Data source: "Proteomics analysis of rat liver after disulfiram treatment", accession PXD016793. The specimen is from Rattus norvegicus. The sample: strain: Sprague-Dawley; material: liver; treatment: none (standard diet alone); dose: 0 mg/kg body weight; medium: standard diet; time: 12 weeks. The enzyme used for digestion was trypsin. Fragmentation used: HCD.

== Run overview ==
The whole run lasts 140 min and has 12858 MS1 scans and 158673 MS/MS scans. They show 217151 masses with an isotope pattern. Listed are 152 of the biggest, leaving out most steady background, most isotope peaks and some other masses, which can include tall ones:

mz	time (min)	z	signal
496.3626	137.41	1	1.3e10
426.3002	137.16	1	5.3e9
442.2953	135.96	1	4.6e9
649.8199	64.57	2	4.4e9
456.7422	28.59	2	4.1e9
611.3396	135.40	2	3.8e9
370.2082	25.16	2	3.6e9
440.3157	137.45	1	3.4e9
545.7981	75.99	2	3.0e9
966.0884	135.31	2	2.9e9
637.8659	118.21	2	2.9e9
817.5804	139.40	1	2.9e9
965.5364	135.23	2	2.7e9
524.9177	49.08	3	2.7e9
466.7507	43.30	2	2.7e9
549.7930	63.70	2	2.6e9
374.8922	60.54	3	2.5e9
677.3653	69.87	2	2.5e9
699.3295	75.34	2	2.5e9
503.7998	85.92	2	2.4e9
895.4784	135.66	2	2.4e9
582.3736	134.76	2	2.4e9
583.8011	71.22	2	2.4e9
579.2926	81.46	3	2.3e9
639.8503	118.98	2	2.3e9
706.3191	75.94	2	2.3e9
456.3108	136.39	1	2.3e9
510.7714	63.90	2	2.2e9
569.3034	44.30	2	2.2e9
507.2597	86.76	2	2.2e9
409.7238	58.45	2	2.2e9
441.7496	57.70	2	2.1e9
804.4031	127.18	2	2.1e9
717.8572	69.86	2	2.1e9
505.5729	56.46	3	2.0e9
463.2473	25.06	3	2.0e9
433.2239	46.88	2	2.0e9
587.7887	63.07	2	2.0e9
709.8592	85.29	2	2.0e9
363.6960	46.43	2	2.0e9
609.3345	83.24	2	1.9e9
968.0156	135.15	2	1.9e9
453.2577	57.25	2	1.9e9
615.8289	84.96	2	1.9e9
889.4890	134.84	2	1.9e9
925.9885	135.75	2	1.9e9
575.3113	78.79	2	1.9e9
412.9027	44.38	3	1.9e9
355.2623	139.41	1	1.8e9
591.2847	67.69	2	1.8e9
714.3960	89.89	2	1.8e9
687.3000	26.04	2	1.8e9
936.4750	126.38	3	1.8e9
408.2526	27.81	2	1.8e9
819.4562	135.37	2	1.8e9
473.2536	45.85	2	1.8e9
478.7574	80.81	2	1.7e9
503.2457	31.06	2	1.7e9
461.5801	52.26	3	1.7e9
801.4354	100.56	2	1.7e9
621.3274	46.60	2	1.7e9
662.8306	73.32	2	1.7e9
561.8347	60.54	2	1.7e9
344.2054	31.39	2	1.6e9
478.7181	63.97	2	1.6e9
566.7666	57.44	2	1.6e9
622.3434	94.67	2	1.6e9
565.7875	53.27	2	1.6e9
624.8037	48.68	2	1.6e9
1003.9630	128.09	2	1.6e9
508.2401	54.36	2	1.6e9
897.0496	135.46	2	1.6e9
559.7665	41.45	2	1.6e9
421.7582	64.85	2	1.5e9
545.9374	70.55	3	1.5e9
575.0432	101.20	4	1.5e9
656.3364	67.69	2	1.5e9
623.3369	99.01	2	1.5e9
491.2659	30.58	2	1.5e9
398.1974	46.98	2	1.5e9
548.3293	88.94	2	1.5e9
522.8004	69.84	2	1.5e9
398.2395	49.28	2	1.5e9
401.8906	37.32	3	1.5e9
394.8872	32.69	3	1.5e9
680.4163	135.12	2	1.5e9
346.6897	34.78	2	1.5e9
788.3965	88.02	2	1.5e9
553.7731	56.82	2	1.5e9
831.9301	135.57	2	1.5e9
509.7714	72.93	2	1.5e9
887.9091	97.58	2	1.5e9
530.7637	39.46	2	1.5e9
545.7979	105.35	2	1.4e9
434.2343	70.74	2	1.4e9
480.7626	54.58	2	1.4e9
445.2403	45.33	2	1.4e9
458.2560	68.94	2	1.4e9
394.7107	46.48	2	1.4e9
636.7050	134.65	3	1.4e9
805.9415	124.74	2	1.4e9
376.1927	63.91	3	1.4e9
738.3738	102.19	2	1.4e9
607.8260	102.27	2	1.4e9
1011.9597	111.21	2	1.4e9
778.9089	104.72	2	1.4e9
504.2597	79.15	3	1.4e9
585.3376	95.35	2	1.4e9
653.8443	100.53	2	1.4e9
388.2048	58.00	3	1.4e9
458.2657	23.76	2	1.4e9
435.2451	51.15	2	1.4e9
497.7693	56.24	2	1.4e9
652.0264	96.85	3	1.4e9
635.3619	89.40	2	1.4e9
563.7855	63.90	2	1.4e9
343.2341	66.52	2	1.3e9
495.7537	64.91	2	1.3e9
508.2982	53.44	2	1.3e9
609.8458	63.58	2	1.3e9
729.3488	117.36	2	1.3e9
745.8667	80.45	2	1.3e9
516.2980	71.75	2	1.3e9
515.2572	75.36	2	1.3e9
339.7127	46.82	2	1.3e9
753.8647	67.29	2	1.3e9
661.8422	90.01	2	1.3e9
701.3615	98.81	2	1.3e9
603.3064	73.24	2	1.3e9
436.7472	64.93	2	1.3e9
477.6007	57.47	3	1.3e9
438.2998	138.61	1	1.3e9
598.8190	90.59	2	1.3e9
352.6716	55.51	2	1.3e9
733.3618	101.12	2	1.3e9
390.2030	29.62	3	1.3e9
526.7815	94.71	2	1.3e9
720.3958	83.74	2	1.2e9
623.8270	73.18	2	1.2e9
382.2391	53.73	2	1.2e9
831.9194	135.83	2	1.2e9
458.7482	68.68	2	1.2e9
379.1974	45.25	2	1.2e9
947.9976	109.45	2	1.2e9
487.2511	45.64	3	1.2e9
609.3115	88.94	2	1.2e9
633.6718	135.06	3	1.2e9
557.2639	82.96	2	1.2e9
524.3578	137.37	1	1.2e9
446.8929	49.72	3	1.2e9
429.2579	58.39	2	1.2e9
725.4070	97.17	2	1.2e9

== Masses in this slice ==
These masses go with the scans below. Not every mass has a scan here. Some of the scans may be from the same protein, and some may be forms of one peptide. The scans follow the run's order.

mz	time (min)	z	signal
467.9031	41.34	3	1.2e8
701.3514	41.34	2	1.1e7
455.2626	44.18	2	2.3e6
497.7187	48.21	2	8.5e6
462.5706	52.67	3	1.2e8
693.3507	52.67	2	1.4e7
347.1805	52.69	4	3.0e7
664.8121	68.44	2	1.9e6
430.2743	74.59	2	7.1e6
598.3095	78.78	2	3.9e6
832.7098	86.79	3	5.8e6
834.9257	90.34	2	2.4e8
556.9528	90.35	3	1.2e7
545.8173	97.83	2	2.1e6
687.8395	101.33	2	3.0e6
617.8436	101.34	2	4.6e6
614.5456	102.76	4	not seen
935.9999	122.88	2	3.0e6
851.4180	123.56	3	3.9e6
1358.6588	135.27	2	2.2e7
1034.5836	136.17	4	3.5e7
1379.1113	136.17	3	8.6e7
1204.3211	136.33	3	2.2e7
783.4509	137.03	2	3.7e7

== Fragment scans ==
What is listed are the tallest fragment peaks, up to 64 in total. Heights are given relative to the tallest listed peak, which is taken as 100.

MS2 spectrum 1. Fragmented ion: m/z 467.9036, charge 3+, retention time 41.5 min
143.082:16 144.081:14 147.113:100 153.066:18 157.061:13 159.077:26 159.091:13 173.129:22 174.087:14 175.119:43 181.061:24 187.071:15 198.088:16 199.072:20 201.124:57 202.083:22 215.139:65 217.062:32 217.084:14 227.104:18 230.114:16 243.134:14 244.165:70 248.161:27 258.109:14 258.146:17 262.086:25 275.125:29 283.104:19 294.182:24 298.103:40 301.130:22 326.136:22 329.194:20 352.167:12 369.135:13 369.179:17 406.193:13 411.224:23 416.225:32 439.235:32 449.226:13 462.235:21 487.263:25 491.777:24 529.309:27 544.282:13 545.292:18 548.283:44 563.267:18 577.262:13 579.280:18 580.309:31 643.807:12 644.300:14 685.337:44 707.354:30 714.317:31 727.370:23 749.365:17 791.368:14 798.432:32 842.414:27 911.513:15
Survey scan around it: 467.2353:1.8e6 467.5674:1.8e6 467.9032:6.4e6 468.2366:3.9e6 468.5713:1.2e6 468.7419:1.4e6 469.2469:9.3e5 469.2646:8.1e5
Candidate sequences: {"M[Oxidation]NSAALIHHYTK": "99%"}
Identified fragments: 147.113 y1 | 248.161 y2 | 411.224 y3 | 548.283 y4 | 685.337 y5 | 798.432 y6 | 911.513 y7 | 491.777 y8²⁺ | 262.086 b2 | 198.088 b2-CH4SO | 230.114 int SAA
Looks chimeric with: LEDTVKHDWEK (3+, m/z 467.23): 243.134 b2 | 462.235 y3 | 577.262 y4 | 714.317 y5 | 842.414 y6

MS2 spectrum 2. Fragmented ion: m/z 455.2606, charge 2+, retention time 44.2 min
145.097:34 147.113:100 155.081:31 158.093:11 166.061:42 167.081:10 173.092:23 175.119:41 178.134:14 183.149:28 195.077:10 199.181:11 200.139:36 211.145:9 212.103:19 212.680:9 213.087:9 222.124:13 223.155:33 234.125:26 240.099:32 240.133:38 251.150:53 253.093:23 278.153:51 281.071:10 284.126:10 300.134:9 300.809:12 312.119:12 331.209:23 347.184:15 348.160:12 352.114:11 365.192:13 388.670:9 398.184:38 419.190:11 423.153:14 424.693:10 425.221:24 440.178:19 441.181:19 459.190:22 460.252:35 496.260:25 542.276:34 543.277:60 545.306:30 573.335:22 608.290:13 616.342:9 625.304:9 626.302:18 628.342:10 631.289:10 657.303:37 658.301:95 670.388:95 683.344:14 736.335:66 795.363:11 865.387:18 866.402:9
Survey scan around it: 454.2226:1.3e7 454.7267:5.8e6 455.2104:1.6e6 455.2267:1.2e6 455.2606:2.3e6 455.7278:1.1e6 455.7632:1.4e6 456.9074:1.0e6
Candidate sequences: {"[Gln->pyro-Glu]-QKPIEGVR": "99%"}
Identified fragments: 175.119 y1 | 331.209 y3 | 460.252 y4 | 573.335 y5 | 670.388 y6 | 240.133 b2 | 158.093 y1-NH3 | 222.124 b2-H2O

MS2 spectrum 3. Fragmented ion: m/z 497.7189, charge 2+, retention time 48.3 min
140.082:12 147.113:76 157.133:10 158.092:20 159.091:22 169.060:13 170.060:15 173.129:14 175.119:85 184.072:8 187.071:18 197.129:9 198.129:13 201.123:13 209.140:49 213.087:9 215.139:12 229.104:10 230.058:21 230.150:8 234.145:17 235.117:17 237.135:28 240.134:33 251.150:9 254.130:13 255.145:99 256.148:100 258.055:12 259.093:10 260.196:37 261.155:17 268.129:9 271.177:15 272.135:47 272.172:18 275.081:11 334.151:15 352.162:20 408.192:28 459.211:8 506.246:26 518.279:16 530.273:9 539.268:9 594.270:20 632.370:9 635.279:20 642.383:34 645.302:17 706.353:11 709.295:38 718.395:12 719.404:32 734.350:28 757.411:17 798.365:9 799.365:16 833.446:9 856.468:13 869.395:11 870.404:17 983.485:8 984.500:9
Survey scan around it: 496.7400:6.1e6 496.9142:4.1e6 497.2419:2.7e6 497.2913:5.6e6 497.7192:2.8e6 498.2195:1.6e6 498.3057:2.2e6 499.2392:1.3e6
Candidate sequences: {"EGVDWM[Oxidation]NK": "99%"}
Identified fragments: 147.113 y1 | 261.155 y2 | 408.192 y3 | 594.270 y4 | 709.295 y5 | 187.071 b2 | 530.273 y4-CH4SO | 645.302 y5-CH4SO | 169.060 b2-H2O | 268.129 b3-H2O | 159.091 immonium W

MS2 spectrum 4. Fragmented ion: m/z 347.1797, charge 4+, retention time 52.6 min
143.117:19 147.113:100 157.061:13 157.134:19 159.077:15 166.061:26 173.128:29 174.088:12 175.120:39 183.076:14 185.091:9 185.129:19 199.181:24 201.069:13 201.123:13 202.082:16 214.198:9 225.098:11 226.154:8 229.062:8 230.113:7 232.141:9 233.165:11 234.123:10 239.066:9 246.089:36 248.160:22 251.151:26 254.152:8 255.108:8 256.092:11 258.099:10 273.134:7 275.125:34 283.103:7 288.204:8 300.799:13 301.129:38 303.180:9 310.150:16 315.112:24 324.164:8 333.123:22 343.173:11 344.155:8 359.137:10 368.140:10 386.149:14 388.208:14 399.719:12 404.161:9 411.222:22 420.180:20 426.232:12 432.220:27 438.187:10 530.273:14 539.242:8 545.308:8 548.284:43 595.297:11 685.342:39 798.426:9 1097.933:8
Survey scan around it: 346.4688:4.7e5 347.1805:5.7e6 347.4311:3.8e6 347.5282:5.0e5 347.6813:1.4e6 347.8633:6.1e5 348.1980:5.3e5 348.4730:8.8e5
Against scan 1, this peptide measures about 16.00 Da lighter. Shared peaks include scan 1's y1, y2, y3, y4, y5 and y6. Moved by the same mass: that scan's b2 to 246.089.
Candidate sequences: {"MNSAALIHHYTK": "99%"}
Identified fragments: 147.113 y1 | 248.160 y2 | 411.222 y3 | 548.284 y4 | 685.342 y5 | 343.173 y5²⁺ | 798.426 y6 | 399.719 y6²⁺ | 246.089 b2 | 333.123 b3 | 404.161 b4 | 530.273 y4-H2O | 229.062 b2-NH3 | 315.112 b3-H2O | 386.149 b4-H2O | 230.113 int SAA | 344.155 int NSAA | 388.208 int IHH | 438.187 int HHY

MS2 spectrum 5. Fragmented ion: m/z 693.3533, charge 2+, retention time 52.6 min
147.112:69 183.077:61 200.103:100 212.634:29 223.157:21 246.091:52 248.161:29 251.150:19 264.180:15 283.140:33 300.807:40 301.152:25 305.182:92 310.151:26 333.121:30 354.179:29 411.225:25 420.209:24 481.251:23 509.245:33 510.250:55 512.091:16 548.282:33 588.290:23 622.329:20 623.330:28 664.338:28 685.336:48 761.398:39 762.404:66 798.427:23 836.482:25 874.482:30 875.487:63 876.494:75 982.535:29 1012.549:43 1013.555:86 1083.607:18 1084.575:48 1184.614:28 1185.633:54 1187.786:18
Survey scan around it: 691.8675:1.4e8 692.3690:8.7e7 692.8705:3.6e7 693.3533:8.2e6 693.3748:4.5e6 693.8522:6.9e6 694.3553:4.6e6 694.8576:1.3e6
The same neutral mass as scan 4, in a different charge state and at about the same time. Shared peaks include that scan's b2, b3, y1, y2, y3, y4, y5 and y6.
Candidate sequences: {"MNSAALIHHYTK": "99%"}
Identified fragments: 147.112 y1 | 248.161 y2 | 411.225 y3 | 548.282 y4 | 685.336 y5 | 798.427 y6 | 982.535 y8 | 246.091 b2 | 333.121 b3 | 588.290 b6
Looks chimeric with: AQTAHIVLEDGTK (2+, m/z 691.87): 200.103 b2 | 301.152 b3 | 305.182 y3 | 420.209 y4 | 509.245 b5 | 622.329 b6 | 761.398 y7 | 874.482 y8

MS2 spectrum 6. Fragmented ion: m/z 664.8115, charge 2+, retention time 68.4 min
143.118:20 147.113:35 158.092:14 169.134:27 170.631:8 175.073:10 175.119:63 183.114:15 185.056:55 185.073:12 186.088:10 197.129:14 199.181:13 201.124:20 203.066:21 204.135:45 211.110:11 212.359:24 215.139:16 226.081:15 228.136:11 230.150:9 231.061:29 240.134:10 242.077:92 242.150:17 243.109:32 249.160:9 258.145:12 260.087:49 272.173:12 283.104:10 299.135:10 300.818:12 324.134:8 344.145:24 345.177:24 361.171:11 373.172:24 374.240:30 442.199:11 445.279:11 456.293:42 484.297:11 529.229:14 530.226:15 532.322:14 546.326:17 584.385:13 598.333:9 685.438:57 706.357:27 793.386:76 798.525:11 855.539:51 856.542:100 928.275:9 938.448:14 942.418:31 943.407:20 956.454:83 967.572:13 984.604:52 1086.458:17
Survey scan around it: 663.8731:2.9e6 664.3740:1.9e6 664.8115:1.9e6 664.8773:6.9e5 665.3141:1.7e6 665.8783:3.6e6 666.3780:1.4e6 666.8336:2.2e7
Candidate sequences: {"DSGLYSC[Carbamidomethyl]TAGIGK": "99%"}
Identified fragments: 147.113 y1 | 204.135 y2 | 374.240 y4 | 445.279 y5 | 546.326 y6 | 706.357 y7 | 793.386 y8 | 956.454 y9 | 203.066 b2 | 260.087 b3 | 373.172 b4 | 938.448 y9-H2O | 185.056 b2-H2O | 242.077 b3-H2O | 175.073 a2 | 345.177 a4 | 228.136 int GIG | 240.134 int SGL-H2O | 242.150 int AGI | 258.145 int SGL

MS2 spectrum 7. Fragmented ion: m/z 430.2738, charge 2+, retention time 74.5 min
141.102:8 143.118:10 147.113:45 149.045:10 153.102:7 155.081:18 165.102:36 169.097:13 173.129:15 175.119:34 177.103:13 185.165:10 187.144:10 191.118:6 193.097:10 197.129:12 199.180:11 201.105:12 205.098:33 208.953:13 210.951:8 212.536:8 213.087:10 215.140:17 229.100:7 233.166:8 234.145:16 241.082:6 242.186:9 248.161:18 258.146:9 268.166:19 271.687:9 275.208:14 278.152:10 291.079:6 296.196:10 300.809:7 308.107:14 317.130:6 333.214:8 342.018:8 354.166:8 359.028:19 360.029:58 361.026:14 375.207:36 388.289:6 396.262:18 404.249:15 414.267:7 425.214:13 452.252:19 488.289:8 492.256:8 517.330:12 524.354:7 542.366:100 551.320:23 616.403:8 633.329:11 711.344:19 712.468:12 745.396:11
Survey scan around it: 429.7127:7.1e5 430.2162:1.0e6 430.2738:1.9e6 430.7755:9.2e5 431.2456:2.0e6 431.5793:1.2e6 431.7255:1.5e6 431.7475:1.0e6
Candidate sequences: {"FGIPGLKK": "99%"}
Identified fragments: 147.113 y1 | 275.208 y2 | 388.289 y3 | 542.366 y5 | 271.687 y5²⁺ | 712.468 y7 | 205.098 b2 | 177.103 a2 | 268.166 int GIP | 396.262 int PGLK

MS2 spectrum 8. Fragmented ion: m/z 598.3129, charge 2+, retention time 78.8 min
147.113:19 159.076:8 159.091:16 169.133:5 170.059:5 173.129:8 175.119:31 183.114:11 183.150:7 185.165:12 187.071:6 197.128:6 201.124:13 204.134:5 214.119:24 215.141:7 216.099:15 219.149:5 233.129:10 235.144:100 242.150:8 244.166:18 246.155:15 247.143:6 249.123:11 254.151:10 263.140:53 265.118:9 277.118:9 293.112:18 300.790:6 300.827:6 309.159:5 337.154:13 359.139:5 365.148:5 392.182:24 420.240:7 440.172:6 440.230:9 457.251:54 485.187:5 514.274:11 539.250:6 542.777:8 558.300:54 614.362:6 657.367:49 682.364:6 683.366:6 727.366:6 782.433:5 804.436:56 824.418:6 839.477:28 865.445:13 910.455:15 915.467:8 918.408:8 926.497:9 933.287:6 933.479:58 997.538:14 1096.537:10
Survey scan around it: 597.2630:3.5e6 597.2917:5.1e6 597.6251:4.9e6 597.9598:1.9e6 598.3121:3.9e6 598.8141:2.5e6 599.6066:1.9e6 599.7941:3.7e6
Candidate sequences: {"VYEFVTPGGAR": "90%"}
Identified fragments: 175.119 y1 | 246.155 y2 | 457.251 y5 | 558.300 y6 | 657.367 y7 | 804.436 y8 | 933.479 y9 | 1096.537 y10 | 263.140 b2 | 392.182 b3 | 539.250 b4 | 440.230 y5-NH3 | 915.467 y9-H2O | 235.144 a2 | 173.129 int VT-CO | 183.114 int VT-H2O | 201.124 int VT | 219.149 int FV-CO | 247.143 int FV | 249.123 int EF-CO | 265.118 int YE-CO | 277.118 int EF | 293.112 int YE

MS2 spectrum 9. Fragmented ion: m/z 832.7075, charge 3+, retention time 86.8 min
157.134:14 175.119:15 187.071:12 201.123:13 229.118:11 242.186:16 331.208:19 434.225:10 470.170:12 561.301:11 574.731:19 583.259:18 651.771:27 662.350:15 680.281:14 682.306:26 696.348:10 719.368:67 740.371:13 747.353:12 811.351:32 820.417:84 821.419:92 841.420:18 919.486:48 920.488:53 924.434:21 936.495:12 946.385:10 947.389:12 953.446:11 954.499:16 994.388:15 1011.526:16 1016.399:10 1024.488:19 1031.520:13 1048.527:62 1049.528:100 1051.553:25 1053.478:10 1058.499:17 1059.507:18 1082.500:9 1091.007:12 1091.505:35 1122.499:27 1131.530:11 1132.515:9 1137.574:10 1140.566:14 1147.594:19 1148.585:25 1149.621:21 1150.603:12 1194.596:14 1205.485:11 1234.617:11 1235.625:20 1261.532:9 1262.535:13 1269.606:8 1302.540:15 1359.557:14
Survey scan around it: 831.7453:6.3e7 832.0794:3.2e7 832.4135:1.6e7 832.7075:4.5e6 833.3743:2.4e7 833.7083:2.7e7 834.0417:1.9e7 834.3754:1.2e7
Candidate sequences: {"THC[Carbamidomethyl]LALQEALGPGPGPTSDDGC[Carbamidomethyl]SR": "90%"}
Identified fragments: 175.119 y1 | 994.388 y9 | 574.731 y11²⁺ | 1205.485 y12 | 1302.540 y13 | 651.771 y13²⁺ | 1359.557 y14 | 680.281 y14²⁺ | 583.259 b5 | 696.348 b6 | 953.446 b8 | 1024.488 b9 | 1137.574 b10 | 1194.596 b11

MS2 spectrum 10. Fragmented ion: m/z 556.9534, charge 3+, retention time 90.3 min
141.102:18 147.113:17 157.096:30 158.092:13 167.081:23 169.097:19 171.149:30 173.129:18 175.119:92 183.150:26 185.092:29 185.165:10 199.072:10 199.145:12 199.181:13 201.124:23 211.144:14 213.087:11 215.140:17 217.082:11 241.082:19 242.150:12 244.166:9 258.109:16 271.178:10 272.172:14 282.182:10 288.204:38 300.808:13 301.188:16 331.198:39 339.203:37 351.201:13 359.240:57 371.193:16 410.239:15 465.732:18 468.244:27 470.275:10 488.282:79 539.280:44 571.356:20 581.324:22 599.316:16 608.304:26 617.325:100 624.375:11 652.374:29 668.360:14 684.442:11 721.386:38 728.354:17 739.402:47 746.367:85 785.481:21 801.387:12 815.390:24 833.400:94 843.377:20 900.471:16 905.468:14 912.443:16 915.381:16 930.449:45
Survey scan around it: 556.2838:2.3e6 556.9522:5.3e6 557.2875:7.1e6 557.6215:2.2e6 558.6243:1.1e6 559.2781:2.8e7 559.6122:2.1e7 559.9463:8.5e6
Candidate sequences: {"APLQELSPSEEEALR": "99%"}
Identified fragments: 175.119 y1 | 288.204 y2 | 359.240 y3 | 488.282 y4 | 617.325 y5 | 746.367 y6 | 833.400 y7 | 930.449 y8 | 465.732 y8²⁺ | 169.097 b2 | 282.182 b3 | 410.239 b4 | 539.280 b5 | 652.374 b6 | 739.402 b7 | 158.092 y1-NH3 | 271.178 y2-NH3 | 470.275 y4-H2O | 599.316 y5-H2O | 728.354 y6-H2O | 815.390 y7-H2O | 912.443 y8-H2O | 721.386 b7-H2O | 905.468 b9-H2O | 141.102 a2 | 624.375 a6 | 157.096 int SP-CO | 167.081 int SP-H2O | 173.129 int LS-CO | 183.150 int PL-CO | 185.092 int SP | 199.072 int SE-H2O | 201.124 int LS | 211.144 int PL | 217.082 int SE | 242.150 int LQ | 258.109 int QE | 339.203 int PLQ | 371.193 int LQE | 468.244 int PLQE | 668.360 int PLQELS

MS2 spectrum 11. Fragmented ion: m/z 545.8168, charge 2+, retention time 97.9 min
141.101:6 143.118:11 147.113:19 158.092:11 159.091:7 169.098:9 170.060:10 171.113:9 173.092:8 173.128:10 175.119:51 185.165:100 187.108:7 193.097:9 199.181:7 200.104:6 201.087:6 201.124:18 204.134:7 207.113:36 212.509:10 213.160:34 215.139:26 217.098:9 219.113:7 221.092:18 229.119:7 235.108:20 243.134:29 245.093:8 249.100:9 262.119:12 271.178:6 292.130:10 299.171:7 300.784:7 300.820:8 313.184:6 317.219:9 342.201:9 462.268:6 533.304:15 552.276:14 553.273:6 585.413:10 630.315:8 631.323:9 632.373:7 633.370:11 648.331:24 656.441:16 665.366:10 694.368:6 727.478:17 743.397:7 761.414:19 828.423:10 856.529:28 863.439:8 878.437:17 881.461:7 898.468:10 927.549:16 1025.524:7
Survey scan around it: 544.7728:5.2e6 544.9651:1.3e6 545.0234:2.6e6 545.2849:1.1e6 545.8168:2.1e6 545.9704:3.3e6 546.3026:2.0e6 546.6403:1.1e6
Candidate sequences: {"YAEAAALLIR": "99%"}
Identified fragments: 175.119 y1 | 585.413 y5 | 656.441 y6 | 727.478 y7 | 856.529 y8 | 927.549 y9 | 235.108 b2 | 158.092 y1-NH3 | 271.178 y2-NH3 | 217.098 b2-H2O | 207.113 a2

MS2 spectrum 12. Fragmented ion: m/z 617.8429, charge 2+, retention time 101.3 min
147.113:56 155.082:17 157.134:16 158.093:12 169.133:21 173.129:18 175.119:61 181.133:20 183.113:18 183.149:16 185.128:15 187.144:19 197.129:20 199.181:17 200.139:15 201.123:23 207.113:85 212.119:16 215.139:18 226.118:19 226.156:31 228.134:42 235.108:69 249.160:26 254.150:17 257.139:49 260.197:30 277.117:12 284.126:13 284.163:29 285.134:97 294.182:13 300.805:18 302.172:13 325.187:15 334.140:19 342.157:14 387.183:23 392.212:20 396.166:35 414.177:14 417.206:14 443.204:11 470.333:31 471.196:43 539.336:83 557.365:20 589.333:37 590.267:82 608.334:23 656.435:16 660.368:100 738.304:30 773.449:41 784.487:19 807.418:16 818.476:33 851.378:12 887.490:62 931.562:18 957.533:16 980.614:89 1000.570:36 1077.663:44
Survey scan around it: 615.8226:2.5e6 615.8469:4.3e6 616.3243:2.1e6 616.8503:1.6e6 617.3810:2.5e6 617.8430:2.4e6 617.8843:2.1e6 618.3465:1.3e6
Candidate sequences: {"AYLNIASEVVR": "99%"}
Identified fragments: 175.119 y1 | 589.333 y5 | 660.368 y6 | 773.449 y7 | 887.490 y8 | 1000.570 y9 | 235.108 b2 | 158.093 y1-NH3 | 207.113 a2

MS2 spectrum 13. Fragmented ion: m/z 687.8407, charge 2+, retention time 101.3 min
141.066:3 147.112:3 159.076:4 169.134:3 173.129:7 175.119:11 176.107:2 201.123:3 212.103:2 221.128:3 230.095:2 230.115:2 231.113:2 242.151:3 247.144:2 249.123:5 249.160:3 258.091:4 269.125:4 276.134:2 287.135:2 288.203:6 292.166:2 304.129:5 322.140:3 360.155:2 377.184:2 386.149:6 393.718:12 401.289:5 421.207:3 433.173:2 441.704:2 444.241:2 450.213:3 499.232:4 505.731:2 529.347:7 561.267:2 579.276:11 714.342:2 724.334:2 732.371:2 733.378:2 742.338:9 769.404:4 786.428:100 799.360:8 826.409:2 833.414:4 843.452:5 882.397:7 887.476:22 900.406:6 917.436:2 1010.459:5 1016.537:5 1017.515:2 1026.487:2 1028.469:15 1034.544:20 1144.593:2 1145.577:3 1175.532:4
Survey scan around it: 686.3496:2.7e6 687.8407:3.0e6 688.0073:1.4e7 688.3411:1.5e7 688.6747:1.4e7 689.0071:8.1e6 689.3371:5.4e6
Candidate sequences: {"EGTGPVTFQFYK selected as M+1": "55%"}
Identified fragments: 147.112 y1 | 732.371 y5 | 833.414 y6 | 917.436 b9 | 292.166 y2-H2O | 900.406 b9-NH3 | 159.076 a2 | 733.378 y5+i

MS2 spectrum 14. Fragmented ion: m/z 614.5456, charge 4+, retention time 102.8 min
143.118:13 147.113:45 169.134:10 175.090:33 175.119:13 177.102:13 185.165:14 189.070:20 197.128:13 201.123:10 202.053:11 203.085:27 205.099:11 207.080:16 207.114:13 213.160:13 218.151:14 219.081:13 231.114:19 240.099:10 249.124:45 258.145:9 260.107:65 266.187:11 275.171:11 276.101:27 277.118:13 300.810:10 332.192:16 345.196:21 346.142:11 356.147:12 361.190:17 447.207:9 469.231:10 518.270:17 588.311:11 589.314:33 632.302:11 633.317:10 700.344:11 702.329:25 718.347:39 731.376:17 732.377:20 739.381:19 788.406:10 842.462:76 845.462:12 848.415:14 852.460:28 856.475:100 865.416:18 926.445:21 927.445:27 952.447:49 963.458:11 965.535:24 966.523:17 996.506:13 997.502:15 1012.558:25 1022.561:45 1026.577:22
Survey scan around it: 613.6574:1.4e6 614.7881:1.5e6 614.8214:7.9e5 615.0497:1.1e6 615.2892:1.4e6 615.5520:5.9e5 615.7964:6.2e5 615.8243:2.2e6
Candidate sequences: no confident match
Part of the spectrum fits: EFSFEAWNAK (2+, m/z 614.79): 147.113 y1 | 218.151 y2 | 277.118 b2 | 332.192 y3 | 518.270 y4 | 589.314 y5 | 718.347 y6 | 865.416 y7 | 952.447 y8

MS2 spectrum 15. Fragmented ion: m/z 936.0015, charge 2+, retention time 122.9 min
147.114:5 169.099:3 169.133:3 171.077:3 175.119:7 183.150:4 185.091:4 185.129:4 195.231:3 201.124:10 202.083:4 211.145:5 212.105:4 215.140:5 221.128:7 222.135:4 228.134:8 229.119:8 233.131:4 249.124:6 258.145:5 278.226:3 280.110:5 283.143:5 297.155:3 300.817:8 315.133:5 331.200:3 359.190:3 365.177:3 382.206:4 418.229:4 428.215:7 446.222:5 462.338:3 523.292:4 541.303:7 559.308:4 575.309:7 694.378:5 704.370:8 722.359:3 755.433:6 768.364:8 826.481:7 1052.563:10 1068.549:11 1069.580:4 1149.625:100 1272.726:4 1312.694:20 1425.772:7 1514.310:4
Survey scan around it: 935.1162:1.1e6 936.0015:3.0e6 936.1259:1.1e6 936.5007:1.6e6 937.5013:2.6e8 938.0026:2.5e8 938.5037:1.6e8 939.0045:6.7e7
Candidate sequences: {"STSGLLYPPEAPELQIR": "90%"}
Identified fragments: 175.119 y1 | 755.433 y6 | 826.481 y7 | 1052.563 y9 | 1149.625 y10 | 575.309 y10²⁺ | 1312.694 y11 | 1425.772 y12 | 446.222 b5 | 559.308 b6 | 722.359 b7 | 171.077 b2-H2O | 315.133 b4-H2O | 428.215 b5-H2O | 541.303 b6-H2O | 704.370 b7-H2O | 418.229 a5 | 694.378 a7 | 258.145 int SGL | 359.190 int TSGL

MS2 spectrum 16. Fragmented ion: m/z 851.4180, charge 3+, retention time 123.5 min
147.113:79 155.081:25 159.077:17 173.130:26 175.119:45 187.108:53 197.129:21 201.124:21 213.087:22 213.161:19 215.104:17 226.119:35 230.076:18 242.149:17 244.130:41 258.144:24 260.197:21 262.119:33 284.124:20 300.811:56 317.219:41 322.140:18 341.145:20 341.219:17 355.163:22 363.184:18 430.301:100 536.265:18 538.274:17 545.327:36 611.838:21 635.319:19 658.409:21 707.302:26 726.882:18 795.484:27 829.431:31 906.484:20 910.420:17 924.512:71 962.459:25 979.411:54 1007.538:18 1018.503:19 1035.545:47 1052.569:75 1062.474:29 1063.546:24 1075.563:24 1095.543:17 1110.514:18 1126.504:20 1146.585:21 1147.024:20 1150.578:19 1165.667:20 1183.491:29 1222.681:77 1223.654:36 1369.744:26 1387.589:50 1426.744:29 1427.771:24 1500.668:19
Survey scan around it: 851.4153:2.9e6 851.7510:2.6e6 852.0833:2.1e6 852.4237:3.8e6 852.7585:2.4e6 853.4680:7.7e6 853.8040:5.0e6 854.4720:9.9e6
Candidate sequences: {"KNN[Deamidated]FSDTGNFGFGIQEHIDLGIK": "60%", "KN[Deamidated]NFSDTGNFGFGIQEHIDLGIK": "35%"}
The doubt is over which residue is modified.
Identified fragments (best match): 147.113 y1 | 260.197 y2 | 317.219 y3 | 430.301 y4 | 545.327 y5 | 658.409 y6 | 795.484 y7 | 924.512 y8 | 1052.569 y9 | 1165.667 y10 | 1222.681 y11 | 611.838 y11²⁺ | 1369.744 y12 | 1426.744 y13 | 707.302 b6 | 979.411 b9 | 1183.491 b11 | 1387.589 b13 | 1500.668 b14 | 1147.024 b21²⁺ | 1035.545 y9-NH3 | 226.119 b2-NH3 | 341.145 b3-NH3 | 159.077 int TG | 230.076 int NN[Deamidated] | 242.149 int IQ | 262.119 int NF

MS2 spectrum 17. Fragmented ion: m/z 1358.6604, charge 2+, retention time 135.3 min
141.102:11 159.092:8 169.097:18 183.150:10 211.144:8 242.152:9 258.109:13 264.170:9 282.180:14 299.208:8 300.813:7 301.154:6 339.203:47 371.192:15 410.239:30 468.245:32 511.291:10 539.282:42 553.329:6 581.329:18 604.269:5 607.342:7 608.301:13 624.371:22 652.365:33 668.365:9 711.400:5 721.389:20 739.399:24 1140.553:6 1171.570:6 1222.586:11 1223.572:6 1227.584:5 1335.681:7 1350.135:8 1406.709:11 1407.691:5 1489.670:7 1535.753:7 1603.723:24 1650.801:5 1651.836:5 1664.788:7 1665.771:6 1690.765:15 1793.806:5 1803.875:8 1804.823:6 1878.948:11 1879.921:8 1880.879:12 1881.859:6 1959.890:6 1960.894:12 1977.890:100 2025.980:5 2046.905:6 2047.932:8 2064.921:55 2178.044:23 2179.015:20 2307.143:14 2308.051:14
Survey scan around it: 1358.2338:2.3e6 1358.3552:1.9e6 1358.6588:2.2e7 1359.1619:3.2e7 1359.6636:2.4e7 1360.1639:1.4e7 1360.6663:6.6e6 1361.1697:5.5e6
Compared with scan 10, the neutral mass is about 1047.47 Da heavier. The peaks in common include that scan's b2, b3, b4, b5, b6 and b7. Shifted by that mass: scan 10's y1 to 1222.586 (y10 here), y2 to 1335.681 (y11 here), y3 to 1406.709 (y12 here), y4 to 1535.753 (y13 here), y5 to 1664.788 (y14 here).
Candidate sequences: {"APLQELSPSEEEALRLDFSNN[Deamidated]GWL": "85%", "APLQELSPSEEEALRLDFSN[Deamidated]NGWL": "10%"}
The doubt is over which residue is modified.
Identified fragments (best match): 604.269 y5 | 1222.586 y10 | 1335.681 y11 | 1406.709 y12 | 1535.753 y13 | 1664.788 y14 | 1793.806 y15 | 1880.879 y16 | 1977.890 y17 | 2064.921 y18 | 2178.044 y19 | 169.097 b2 | 282.180 b3 | 410.239 b4 | 539.282 b5 | 652.365 b6 | 739.399 b7 | 1650.801 b15 | 1878.948 b17 | 2025.980 b18 | 1171.570 b21²⁺ | 1959.890 y17-H2O | 1960.894 y17-NH3 | 2046.905 y18-H2O | 2047.932 y18-NH3 | 264.170 b3-H2O | 721.389 b7-H2O | 141.102 a2 | 624.371 a6 | 711.400 a7 | 1350.135 p-NH3²⁺ | 183.150 int PL-CO | 211.144 int PL | 242.152 int LQ | 258.109 int QE | 339.203 int PLQ | 371.192 int LQE | 468.245 int PLQE | 581.329 int PLQEL | 668.365 int PLQELS | 159.092 immonium W

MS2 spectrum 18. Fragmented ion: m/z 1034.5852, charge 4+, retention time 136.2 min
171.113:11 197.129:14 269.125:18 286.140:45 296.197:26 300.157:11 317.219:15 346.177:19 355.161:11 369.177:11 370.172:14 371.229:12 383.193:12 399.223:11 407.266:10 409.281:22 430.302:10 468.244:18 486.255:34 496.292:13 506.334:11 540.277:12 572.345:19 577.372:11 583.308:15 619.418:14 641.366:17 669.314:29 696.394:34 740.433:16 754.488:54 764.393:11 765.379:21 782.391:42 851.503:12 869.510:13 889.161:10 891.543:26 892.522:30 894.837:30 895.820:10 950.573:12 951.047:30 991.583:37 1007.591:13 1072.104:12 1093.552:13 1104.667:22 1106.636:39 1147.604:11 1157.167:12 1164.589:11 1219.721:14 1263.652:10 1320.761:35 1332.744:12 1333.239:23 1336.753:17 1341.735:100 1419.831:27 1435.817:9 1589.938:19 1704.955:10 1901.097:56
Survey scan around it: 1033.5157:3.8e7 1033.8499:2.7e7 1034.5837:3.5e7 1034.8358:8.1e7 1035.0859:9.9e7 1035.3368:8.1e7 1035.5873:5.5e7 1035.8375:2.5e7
Candidate sequences: {"VADLSPIPVVLYSVPGNTGLELPVDAVVTLSQHPNIIGLK": "99%"}
Identified fragments: 317.219 y3 | 430.302 y4 | 754.488 y7 | 891.543 y8 | 1106.636 y10 | 1219.721 y11 | 1320.761 y12 | 1419.831 y13 | 1589.938 y15 | 1704.955 y16 | 1901.097 y18 | 951.047 y18²⁺ | 1007.591 y19²⁺ | 1072.104 y20²⁺ | 1157.167 y22²⁺ | 1341.735 y26²⁺ | 894.837 y26³⁺ | 171.113 b2 | 286.140 b3 | 399.223 b4 | 486.255 b5 | 583.308 b6 | 696.394 b7 | 892.522 b9 | 991.583 b10 | 1104.667 b11 | 1332.744 y26-H2O²⁺ | 1333.239 y26-NH3²⁺ | 468.244 b5-H2O | 1336.753 b13-H2O | 1435.817 b14-H2O | 371.229 a4 | 197.129 int PV | 269.125 int PGN | 296.197 int PVV | 300.157 int ADL | 370.172 int PGNT | 383.193 int PVDA | 407.266 int PIPV | 409.281 int IPVV | 506.334 int PIPVV | 540.277 int PGNTGL | 572.345 int PVVLY | 619.418 int PIPVVL

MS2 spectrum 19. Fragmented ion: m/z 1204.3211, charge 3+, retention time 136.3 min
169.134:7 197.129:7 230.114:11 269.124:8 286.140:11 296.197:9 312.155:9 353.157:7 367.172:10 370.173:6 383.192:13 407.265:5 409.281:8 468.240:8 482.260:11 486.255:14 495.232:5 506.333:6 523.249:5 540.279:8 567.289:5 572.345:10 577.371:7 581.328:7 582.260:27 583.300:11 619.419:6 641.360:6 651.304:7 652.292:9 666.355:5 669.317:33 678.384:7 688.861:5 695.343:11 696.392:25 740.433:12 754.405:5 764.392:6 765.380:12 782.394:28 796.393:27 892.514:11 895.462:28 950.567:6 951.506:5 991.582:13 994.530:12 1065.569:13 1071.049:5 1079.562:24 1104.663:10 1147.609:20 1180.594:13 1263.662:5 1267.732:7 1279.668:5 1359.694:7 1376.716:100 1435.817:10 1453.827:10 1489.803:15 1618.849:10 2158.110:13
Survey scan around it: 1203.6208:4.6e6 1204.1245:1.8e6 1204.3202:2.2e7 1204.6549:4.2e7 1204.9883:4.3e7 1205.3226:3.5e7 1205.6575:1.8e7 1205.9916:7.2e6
Relative to scan 18, this peptide measures about 524.37 Da lighter. The peaks in common include scan 18's b3, b5, b7, b9, b10 and b11. Shifted by that mass: scan 18's y7 to 230.114 (y2 here), y8 to 367.172 (y3 here), y10 to 582.260 (y5 here), y11 to 695.343 (y6 here), y12 to 796.393 (y7 here).
Candidate sequences: {"VADLSPIPVVLYSVPGNTGLELPVDAVVTLSQHPN": "99%"}
Identified fragments: 230.114 y2 | 367.172 y3 | 495.232 y4 | 582.260 y5 | 695.343 y6 | 796.393 y7 | 895.462 y8 | 994.530 y9 | 1065.569 y10 | 1180.594 y11 | 1279.668 y12 | 1376.716 y13 | 688.861 y13²⁺ | 1489.803 y14 | 1618.849 y15 | 2158.110 y21 | 1079.562 y21²⁺ | 1147.609 y33³⁺ | 286.140 b3 | 486.255 b5 | 696.392 b7 | 892.514 b9 | 991.582 b10 | 1104.663 b11 | 1267.732 b12 | 1453.827 b14 | 1359.694 y13-NH3 | 1071.049 y21-NH3²⁺ | 468.240 b5-H2O | 678.384 b7-H2O | 1435.817 b14-H2O | 169.134 int PV-CO | 197.129 int PV | 269.124 int PGN | 296.197 int PVV | 312.155 int PVD | 353.157 int SQH | 370.173 int PGNT | 383.192 int PVDA | 407.265 int PIPV | 409.281 int IPVV | 482.260 int PVDAV | 506.333 int PIPVV | 540.279 int PGNTGL | 572.345 int PVVLY | 581.328 int PVDAVV | 619.419 int PIPVVL

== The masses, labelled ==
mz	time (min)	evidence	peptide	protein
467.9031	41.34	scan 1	M[Oxidation]NSAALIHHYTK	Hoga1
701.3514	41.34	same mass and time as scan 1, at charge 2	M[Oxidation]NSAALIHHYTK	Hoga1
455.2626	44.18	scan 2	[Gln->pyro-Glu]-QKPIEGVR	Nubpl
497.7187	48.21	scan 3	EGVDWM[Oxidation]NK	Ndufv1
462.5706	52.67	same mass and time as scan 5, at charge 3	MNSAALIHHYTK	Hoga1
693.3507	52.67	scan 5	MNSAALIHHYTK	Hoga1
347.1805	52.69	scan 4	MNSAALIHHYTK	Hoga1
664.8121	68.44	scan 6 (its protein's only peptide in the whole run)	DSGLYSC[Carbamidomethyl]TAGIGK	Pecam1 (rests on one peptide)
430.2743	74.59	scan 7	FGIPGLKK	Hoga1
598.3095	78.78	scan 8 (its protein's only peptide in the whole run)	VYEFVTPGGAR	Irf3 (rests on one peptide)
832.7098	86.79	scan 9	THC[Carbamidomethyl]LALQEALGPGPGPTSDDGC[Carbamidomethyl]SR	Pnkd
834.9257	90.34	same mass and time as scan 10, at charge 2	APLQELSPSEEEALR	Hoga1
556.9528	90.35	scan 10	APLQELSPSEEEALR	Hoga1
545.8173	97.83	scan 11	YAEAAALLIR	Trappc8
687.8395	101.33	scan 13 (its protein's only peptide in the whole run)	EGTGPVTFQFYK selected as M+1 (uncertain)	Pecam1, if the peptide is right (rests on one peptide)
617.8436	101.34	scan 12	AYLNIASEVVR	Nubpl
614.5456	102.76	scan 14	unknown	-
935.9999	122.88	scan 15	STSGLLYPPEAPELQIR	Trappc8
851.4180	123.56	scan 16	KNN[Deamidated]FSDTGNFGFGIQEHIDLGIK (site uncertain)	Rpl11
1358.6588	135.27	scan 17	APLQELSPSEEEALRLDFSNN[Deamidated]GWL (site uncertain)	Hoga1
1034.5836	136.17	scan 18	VADLSPIPVVLYSVPGNTGLELPVDAVVTLSQHPNIIGLK	Hoga1
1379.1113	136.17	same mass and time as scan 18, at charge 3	VADLSPIPVVLYSVPGNTGLELPVDAVVTLSQHPNIIGLK	Hoga1
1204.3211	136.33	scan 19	VADLSPIPVVLYSVPGNTGLELPVDAVVTLSQHPN	Hoga1
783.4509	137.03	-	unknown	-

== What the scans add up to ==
- Scans 1, 4, 5, 7, 10, 17, 18 and 19: 6 peptides of 4-hydroxy-2-oxoglutarate aldolase, mitochondrial (Hoga1, A6JHA2). These scans cover residues 139-190, 277-284 and 298-321 of its 321 residues.
- Scans 2 and 12: 2 peptides of NUBP iron-sulfur cluster assembly factor like (Nubpl, A0A8I6ARC8). These scans cover residues 60-67 and 302-312 of its 319 residues.
- Scans 11 and 15: 2 peptides of Trafficking protein particle complex subunit 8 (Trappc8, F1M9W9). These scans cover residues 408-424 and 519-528 of its 1440 residues.